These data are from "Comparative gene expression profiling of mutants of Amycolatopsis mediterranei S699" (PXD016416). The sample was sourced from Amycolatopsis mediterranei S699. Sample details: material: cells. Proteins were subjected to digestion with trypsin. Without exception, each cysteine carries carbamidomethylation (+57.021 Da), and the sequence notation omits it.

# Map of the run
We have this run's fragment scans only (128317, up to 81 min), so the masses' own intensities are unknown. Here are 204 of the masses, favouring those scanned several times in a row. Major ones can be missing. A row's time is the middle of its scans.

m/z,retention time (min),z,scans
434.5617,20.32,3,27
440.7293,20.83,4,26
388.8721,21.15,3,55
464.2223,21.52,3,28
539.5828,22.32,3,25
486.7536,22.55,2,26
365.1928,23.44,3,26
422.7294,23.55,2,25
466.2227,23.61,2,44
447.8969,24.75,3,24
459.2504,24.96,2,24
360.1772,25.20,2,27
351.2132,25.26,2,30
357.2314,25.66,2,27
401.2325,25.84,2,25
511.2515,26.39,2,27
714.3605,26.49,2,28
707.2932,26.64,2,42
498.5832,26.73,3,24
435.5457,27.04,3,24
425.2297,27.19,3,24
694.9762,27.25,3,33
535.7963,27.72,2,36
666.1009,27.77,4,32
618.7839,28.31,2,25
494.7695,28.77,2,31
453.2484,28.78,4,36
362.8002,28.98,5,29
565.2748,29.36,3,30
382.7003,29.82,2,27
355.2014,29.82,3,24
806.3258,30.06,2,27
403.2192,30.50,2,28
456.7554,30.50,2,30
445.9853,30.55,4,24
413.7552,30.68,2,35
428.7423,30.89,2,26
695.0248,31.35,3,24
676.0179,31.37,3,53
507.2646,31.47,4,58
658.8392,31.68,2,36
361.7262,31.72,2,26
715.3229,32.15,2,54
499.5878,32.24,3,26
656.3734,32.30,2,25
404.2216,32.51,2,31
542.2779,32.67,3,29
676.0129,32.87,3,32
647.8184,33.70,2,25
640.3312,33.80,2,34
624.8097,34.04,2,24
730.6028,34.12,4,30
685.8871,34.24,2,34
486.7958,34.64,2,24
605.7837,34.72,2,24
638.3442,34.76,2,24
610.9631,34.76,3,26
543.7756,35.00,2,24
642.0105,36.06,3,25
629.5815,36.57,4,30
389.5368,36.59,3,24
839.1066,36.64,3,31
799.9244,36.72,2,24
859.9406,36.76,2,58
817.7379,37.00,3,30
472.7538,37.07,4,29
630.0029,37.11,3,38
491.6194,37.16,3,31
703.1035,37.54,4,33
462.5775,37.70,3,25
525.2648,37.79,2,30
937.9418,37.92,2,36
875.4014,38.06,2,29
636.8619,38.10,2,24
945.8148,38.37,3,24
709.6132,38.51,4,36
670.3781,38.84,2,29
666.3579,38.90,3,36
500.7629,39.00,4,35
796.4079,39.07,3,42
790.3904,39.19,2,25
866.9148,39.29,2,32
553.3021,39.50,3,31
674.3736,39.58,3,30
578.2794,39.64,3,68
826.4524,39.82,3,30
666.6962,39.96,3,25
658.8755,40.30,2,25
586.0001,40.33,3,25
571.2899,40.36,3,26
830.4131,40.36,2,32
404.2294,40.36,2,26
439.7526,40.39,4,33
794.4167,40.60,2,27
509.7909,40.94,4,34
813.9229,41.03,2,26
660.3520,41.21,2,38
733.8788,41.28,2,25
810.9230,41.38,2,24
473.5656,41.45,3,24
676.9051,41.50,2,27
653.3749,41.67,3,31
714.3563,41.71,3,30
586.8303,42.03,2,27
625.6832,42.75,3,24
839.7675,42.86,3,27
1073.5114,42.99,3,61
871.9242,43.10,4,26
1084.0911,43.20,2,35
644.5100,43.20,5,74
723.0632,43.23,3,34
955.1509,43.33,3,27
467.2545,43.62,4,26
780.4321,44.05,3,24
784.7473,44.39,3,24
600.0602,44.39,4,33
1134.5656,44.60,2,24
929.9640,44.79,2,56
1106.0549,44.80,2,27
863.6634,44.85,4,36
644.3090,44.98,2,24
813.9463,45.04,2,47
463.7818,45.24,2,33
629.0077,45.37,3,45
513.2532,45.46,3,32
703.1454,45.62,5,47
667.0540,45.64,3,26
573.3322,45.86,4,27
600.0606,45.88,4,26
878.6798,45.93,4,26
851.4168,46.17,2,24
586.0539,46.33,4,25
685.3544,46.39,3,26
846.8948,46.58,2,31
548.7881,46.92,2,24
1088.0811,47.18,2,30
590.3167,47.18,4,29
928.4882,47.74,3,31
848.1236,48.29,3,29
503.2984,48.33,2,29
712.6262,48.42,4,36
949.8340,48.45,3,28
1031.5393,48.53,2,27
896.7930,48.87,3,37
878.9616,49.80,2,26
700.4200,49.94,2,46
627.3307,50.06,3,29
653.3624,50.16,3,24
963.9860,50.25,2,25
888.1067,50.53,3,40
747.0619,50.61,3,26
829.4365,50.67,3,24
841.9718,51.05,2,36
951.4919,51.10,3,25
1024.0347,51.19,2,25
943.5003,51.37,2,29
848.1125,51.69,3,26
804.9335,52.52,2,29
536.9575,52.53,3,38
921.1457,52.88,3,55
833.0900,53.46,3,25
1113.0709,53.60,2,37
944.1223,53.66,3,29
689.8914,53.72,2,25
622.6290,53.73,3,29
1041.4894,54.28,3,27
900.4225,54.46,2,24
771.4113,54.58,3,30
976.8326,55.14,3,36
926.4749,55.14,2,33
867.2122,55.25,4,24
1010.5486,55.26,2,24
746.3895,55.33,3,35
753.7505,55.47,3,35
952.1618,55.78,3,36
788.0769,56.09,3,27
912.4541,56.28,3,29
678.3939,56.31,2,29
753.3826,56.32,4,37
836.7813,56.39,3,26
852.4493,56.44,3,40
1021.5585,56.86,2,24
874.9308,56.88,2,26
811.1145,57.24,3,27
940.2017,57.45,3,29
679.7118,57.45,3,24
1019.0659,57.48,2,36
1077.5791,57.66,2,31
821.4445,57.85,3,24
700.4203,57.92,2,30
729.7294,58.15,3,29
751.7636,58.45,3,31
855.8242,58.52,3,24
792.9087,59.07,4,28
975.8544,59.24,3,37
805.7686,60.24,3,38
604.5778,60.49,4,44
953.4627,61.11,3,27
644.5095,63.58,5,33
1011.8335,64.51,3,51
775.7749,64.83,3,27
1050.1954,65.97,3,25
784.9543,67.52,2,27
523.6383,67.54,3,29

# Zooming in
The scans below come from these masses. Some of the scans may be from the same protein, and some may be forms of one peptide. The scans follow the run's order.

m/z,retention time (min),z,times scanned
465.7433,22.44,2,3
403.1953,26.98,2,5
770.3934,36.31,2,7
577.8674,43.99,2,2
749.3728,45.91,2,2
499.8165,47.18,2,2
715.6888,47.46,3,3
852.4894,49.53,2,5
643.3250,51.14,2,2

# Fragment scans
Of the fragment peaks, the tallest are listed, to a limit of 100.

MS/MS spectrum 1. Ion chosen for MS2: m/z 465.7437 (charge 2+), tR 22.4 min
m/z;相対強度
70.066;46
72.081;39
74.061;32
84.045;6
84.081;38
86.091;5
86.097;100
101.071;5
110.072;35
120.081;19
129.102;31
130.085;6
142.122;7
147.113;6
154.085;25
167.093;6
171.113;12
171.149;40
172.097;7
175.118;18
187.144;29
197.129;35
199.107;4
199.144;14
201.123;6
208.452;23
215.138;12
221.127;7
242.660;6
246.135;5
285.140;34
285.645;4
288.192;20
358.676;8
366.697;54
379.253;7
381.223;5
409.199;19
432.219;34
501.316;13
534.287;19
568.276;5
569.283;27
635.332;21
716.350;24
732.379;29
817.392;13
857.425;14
Leading candidate: ITFHGNNK, 99%
Peak assignments:
74.061 imm T
84.081 imm K-NH3
86.097 imm L/I
110.072 imm H
120.081 imm F
129.102 y1-H2O
130.085 y1-NH3
147.113 y1
187.144 a2
197.129 b2-H2O
215.138 b2
285.140 y5++
358.676 y6++
409.199 y7++
432.219 y4
569.283 y5
716.350 y6
817.392 y7

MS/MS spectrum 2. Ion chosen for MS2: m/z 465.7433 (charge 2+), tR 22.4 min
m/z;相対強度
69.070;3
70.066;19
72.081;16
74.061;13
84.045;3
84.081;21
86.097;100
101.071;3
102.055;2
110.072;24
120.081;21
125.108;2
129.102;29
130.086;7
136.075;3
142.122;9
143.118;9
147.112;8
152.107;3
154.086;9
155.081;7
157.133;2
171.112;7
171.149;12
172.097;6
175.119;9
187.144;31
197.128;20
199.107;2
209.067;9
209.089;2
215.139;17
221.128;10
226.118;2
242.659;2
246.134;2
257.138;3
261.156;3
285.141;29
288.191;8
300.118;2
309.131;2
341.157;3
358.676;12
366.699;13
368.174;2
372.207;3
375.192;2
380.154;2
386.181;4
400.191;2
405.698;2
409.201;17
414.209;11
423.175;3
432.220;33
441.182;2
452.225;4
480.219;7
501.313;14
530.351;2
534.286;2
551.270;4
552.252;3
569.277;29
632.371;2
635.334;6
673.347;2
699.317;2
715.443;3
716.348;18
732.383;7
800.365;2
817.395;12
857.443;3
Same precursor as scan 1 and at about the same time. The peaks in common include scan 1's y1, y4, y5, y5++, y6, y6++, y7 and y7++.
Leading candidate: ITFHGNNK, 99%
Peak assignments:
74.061 imm T
84.081 imm K-NH3
86.097 imm L/I
110.072 imm H
120.081 imm F
129.102 y1-H2O
130.086 y1-NH3
147.112 y1
187.144 a2
197.128 b2-H2O
215.139 b2
261.156 y2
285.141 y5++
309.131 HGN internal
358.676 y6++
368.174 TFH-H2O internal
386.181 TFH internal
400.191 y7-H2O++
409.201 y7++
414.209 y4-H2O
423.175 HGNN internal
432.220 y4
552.252 y5-NH3
569.277 y5
699.317 y6-NH3
716.348 y6
800.365 y7-NH3
817.395 y7

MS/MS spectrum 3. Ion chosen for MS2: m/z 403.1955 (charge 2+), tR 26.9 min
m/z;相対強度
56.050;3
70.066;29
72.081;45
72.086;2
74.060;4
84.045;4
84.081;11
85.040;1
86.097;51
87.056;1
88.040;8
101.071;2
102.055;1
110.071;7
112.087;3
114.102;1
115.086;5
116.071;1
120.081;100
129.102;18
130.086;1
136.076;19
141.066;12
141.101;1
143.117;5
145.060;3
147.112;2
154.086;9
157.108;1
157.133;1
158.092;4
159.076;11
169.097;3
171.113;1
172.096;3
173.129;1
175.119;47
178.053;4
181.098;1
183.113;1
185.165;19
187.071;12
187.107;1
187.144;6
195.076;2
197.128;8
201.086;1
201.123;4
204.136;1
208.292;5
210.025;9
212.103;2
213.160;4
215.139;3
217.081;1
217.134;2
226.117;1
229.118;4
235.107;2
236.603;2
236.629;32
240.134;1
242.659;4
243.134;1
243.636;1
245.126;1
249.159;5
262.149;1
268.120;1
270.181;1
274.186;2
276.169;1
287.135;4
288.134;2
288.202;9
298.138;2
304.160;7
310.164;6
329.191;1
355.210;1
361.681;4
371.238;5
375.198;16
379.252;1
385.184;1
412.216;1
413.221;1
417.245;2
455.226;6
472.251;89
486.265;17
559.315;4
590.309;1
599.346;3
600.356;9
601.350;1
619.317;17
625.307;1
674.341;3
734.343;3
Leading candidate: ADFPAER, 99%
Peak assignments:
70.066 imm P
84.045 imm E-H2O
88.040 imm D
102.055 imm E
112.087 imm R-NH3
120.081 imm F
141.101 PA-CO internal
157.108 y1-H2O
158.092 y1-NH3
159.076 a2
169.097 PA internal
175.119 y1
187.071 b2
201.086 AE internal
217.134 FP-CO internal
236.629 y4++
245.126 FP internal
287.135 y2-NH3
298.138 PAE internal
304.160 y2
310.164 y5++
375.198 y3
455.226 y4-NH3
472.251 y4
619.317 y5
734.343 y6

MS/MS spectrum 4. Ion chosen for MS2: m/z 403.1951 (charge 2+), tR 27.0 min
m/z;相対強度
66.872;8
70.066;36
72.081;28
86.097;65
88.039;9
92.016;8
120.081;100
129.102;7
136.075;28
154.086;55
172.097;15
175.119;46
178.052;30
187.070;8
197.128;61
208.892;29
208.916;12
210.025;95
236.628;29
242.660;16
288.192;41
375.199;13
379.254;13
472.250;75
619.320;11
The same precursor as scan 3 and at about the same time. Recurring here: that scan's b2, y1, y3, y4, y4++ and y5.
Leading candidate: ADFPAER, 95%
Peak assignments:
70.066 imm P
88.039 imm D
120.081 imm F
175.119 y1
187.070 b2
236.628 y4++
375.199 y3
472.250 y4
619.320 y5

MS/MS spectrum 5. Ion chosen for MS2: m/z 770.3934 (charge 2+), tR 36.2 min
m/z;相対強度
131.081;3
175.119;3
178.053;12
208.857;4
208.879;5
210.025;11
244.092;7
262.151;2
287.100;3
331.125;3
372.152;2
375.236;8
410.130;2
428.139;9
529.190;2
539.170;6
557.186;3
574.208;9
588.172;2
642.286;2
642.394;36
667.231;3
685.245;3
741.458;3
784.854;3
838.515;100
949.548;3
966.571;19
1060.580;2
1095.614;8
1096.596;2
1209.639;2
Leading candidate: SAGDNEQPVPAVLSR, 99%
Peak assignments:
131.081 a2
175.119 y1
244.092 NE internal
262.151 y2
287.100 GDN internal
331.125 b4
372.152 NEQ internal
375.236 y3
428.139 b5-NH3
557.186 b6-NH3
574.208 b6
642.394 y6
685.245 b7-NH3
741.458 y7
838.515 y8
949.548 y9-NH3
966.571 y9
1095.614 y10

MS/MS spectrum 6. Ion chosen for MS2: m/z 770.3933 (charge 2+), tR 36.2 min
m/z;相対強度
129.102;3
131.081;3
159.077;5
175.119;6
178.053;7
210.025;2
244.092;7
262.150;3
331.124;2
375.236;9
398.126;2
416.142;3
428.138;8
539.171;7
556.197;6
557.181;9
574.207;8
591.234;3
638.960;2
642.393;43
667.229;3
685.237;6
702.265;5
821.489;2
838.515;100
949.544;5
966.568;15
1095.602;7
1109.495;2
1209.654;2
The same precursor as scan 5 and at about the same time. The peaks in common include scan 5's b6, y1, y2, y3, y6, y8, y9 and y10.
Leading candidate: SAGDNEQPVPAVLSR, 99%
Peak assignments:
131.081 a2
159.077 b2
175.119 y1
244.092 NE internal
262.150 y2
331.124 b4
375.236 y3
416.142 GDNE internal
428.138 b5-NH3
556.197 b6-H2O
557.181 b6-NH3
574.207 b6
642.393 y6
685.237 b7-NH3
702.265 b7
821.489 y8-NH3
838.515 y8
949.544 y9-NH3
966.568 y9
1095.602 y10
1209.654 y11

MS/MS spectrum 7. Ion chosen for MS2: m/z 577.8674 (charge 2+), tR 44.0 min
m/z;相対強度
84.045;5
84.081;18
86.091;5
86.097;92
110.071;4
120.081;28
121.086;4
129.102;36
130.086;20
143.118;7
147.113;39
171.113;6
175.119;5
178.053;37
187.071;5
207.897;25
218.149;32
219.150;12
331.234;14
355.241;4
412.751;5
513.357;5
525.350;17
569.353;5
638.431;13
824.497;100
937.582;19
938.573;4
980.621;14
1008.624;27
Leading candidate: RVVGLLADLAK, 99%
Peak assignments:
84.081 imm K-NH3
86.097 imm L/I
129.102 y1-H2O
130.086 y1-NH3
143.118 GL-CO internal
147.113 y1
171.113 GL internal
187.071 AD internal
218.149 y2
331.234 y3
355.241 b3
412.751 b8++
525.350 b5
569.353 prec-NH3++
638.431 b6
824.497 b8
937.582 b9
980.621 y10-H2O
1008.624 b10

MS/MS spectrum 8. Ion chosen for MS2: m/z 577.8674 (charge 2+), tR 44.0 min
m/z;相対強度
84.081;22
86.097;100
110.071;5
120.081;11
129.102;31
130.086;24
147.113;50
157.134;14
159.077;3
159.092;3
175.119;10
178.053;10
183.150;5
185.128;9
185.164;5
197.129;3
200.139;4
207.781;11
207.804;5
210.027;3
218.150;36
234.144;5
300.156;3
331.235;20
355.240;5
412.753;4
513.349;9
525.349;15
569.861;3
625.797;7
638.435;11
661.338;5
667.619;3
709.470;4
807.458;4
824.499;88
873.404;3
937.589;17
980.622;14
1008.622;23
The same precursor as scan 7 and at about the same time. Recurring here: that scan's b6, b8, b8++, b9, b10, y1, y2 and y3.
Leading candidate: RVVGLLADLAK, 99%
Peak assignments:
84.081 imm K-NH3
86.097 imm L/I
129.102 y1-H2O
130.086 y1-NH3
147.113 y1
157.134 LA-CO internal
185.128 LA internal
200.139 y2-H2O
218.150 y2
300.156 LAD internal
331.235 y3
355.240 b3
412.753 b8++
525.349 b5
638.435 b6
709.470 b7
824.499 b8
937.589 b9
980.622 y10-H2O
1008.622 b10

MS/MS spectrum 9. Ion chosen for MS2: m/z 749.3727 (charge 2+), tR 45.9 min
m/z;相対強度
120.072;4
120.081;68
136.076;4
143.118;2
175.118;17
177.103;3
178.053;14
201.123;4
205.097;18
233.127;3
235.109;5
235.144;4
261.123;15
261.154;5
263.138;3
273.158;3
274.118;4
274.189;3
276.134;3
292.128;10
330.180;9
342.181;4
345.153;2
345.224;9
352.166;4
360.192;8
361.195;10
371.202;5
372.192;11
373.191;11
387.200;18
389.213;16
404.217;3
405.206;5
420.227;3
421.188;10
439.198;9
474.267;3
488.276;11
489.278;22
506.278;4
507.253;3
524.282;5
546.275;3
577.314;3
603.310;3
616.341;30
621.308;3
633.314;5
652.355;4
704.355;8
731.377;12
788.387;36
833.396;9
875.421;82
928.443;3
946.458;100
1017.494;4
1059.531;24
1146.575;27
Leading candidate: FGFSLASGDAAEAVR, 99%
Peak assignments:
120.081 imm F
175.118 y1
177.103 a2
201.123 SL internal
205.097 b2
235.109 FS internal
274.118 GFS-H2O internal
274.189 y2
292.128 GFS internal
345.224 y3
352.166 b3
421.188 b4-H2O
439.198 b4
474.267 y4
616.341 y6
788.387 y8
875.421 y9
928.443 y10-H2O
946.458 y10
1146.575 y12

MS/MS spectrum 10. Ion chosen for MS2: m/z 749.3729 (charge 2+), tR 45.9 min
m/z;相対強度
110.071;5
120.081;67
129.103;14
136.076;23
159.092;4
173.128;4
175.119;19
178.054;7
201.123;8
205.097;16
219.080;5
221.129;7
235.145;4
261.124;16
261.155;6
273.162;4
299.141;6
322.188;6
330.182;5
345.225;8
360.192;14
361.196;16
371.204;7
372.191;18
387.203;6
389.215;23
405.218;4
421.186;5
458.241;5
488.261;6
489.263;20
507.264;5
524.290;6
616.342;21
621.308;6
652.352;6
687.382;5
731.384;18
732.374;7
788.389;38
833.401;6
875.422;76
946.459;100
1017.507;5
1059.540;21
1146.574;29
Same precursor as scan 9 and at about the same time. Shared peaks include scan 9's b2, y1, y3, y6, y8, y9, y10 and y12.
Leading candidate: FGFSLASGDAAEAVR, 99%
Peak assignments:
120.081 imm F
173.128 SL-CO internal
175.119 y1
201.123 SL internal
205.097 b2
345.225 y3
421.186 b4-H2O
616.342 y6
788.389 y8
875.422 y9
946.459 y10
1059.540 y11
1146.574 y12

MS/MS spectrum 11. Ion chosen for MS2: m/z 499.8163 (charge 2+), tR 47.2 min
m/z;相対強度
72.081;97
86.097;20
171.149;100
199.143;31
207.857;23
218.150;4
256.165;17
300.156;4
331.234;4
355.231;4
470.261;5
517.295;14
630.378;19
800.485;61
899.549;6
Against scan 7, this peptide measures about 156.10 Da lighter. Recurring here: scan 7's y2 and y3. Moved by the same mass: that scan's b3 to 199.143 (b2 here).
Leading candidate: VVGLLADLAK, 99%
Peak assignments:
72.081 imm V
86.097 imm L/I
171.149 a2
199.143 b2
218.150 y2
256.165 b3
300.156 LAD internal
331.234 y3
355.231 GLLA internal
517.295 y5
630.378 y6
800.485 y8
899.549 y9

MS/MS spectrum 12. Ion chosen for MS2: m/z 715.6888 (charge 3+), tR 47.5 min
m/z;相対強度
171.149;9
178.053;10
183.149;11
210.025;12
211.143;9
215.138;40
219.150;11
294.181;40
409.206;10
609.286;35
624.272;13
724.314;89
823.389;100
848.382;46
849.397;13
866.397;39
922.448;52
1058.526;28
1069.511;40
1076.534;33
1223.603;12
Leading candidate: ELAEQHGTPLFVVDEADFK, 90%
Peak assignments:
183.149 PL-CO internal
211.143 PL internal
215.138 a2
294.181 y2
409.206 y3
609.286 y5
724.314 y6
823.389 y7
848.382 b8-H2O
866.397 b8
922.448 y8
1058.526 b10-H2O
1069.511 y9
1076.534 b10
1223.603 b11

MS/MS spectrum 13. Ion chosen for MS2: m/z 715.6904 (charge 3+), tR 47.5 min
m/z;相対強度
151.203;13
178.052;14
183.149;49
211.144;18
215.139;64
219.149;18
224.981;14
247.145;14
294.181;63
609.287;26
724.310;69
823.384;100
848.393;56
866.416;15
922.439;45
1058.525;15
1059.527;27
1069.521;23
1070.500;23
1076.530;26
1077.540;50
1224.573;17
The same precursor as scan 12 and at about the same time. The peaks in common include scan 12's b8, b10, y2, y5, y6, y7, y8 and y9.
Leading candidate: ELAEQHGTPLFVVDEADFK, 90%
Peak assignments:
183.149 PL-CO internal
211.144 PL internal
215.139 a2
219.149 FV-CO internal
247.145 FV internal
294.181 y2
609.287 y5
724.310 y6
823.384 y7
848.393 b8-H2O
866.416 b8
922.439 y8
1058.525 b10-H2O
1059.527 b10-NH3
1069.521 y9
1076.530 b10

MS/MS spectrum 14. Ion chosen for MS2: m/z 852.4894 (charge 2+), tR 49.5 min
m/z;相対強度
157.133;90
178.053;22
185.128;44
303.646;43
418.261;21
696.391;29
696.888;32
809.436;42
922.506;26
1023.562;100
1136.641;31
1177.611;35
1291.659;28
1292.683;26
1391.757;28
Leading candidate: AIAGPGTITLYEVGTIK, 90%
Peak assignments:
157.133 a2
185.128 b2
418.261 y4
696.391 y13++
696.888 y13++ isotope
809.436 y7
922.506 y8
1023.562 y9
1136.641 y10
1391.757 y13

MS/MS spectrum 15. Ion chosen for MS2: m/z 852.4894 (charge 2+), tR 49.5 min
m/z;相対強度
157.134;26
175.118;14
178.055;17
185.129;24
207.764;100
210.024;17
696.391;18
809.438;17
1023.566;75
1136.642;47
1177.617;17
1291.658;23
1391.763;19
The same precursor as scan 14 and at about the same time. Recurring here: that scan's b2, y7, y9, y10, y13 and y13++.
Leading candidate: AIAGPGTITLYEVGTIK, 90%
Peak assignments:
157.134 a2
185.129 b2
696.391 y13++
809.438 y7
1023.566 y9
1136.642 y10
1391.763 y13

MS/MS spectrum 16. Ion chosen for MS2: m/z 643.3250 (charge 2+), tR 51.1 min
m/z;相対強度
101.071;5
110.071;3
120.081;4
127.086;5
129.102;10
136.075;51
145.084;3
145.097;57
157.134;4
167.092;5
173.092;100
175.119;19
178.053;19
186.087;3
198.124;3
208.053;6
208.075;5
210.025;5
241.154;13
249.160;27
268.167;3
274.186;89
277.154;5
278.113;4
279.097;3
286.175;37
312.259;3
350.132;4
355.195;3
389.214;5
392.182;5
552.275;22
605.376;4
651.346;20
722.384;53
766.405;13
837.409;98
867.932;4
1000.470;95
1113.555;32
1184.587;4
Leading candidate: TALYDAVYDVR, 99%
Peak assignments:
136.075 imm Y
145.097 a2
173.092 b2
175.119 y1
249.160 LY-CO internal
268.167 b3-H2O
274.186 y2
277.154 LY internal
279.097 YD internal
286.175 b3
350.132 YDA internal
389.214 y3
392.182 LYD internal
552.275 y4
651.346 y5
722.384 y6
837.409 y7
1000.470 y8
1113.555 y9
1184.587 y10

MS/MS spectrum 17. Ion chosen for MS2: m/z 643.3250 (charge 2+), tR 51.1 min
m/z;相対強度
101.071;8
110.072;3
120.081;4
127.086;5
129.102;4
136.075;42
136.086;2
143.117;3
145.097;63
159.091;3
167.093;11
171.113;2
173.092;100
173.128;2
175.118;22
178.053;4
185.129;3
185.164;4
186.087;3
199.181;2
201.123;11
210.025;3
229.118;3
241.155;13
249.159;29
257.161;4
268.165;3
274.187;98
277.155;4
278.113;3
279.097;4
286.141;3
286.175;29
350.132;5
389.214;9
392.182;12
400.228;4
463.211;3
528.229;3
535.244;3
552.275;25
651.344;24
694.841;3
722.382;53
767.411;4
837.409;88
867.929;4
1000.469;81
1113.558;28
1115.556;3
Same precursor as scan 16 and at about the same time. Shared peaks include that scan's y2, y3, y4, y5, y6, y7, y8 and y9.
Leading candidate: TALYDAVYDVR, 99%
Peak assignments:
136.075 imm Y
143.117 AV-CO internal
145.097 a2
171.113 AV internal
173.092 b2
175.118 y1
185.129 AL internal
249.159 LY-CO internal
257.161 y2-NH3
268.165 b3-H2O
274.187 y2
277.155 LY internal
279.097 YD internal
286.141 DAV internal
286.175 b3
350.132 YDA internal
389.214 y3
392.182 LYD internal
535.244 y4-NH3
552.275 y4
651.344 y5
722.382 y6
837.409 y7
1000.469 y8
1113.558 y9

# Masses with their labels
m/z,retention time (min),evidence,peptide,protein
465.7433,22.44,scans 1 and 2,ITFHGNNK,lysA
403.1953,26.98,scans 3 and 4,ADFPAER,lysA
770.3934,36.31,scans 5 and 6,SAGDNEQPVPAVLSR,lysA
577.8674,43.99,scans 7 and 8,RVVGLLADLAK,lysA
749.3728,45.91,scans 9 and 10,FGFSLASGDAAEAVR,lysA
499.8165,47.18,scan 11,VVGLLADLAK,lysA
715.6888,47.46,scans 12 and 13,ELAEQHGTPLFVVDEADFK,lysA
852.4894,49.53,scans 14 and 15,AIAGPGTITLYEVGTIK,lysA
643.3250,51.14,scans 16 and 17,TALYDAVYDVR,lysA

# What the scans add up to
- Scans 1, 2, 3, 4, 5, 6, 7, 8, 9, 10, 11, 12, 13, 14, 15, 16 and 17: 9 peptides of Diaminopimelate decarboxylase (lysA, A0A9R0P5C7). These scans cover residues 58-76, 129-143, 208-222, 255-265, 329-345, 370-380 and 385-399 of its 476 residues.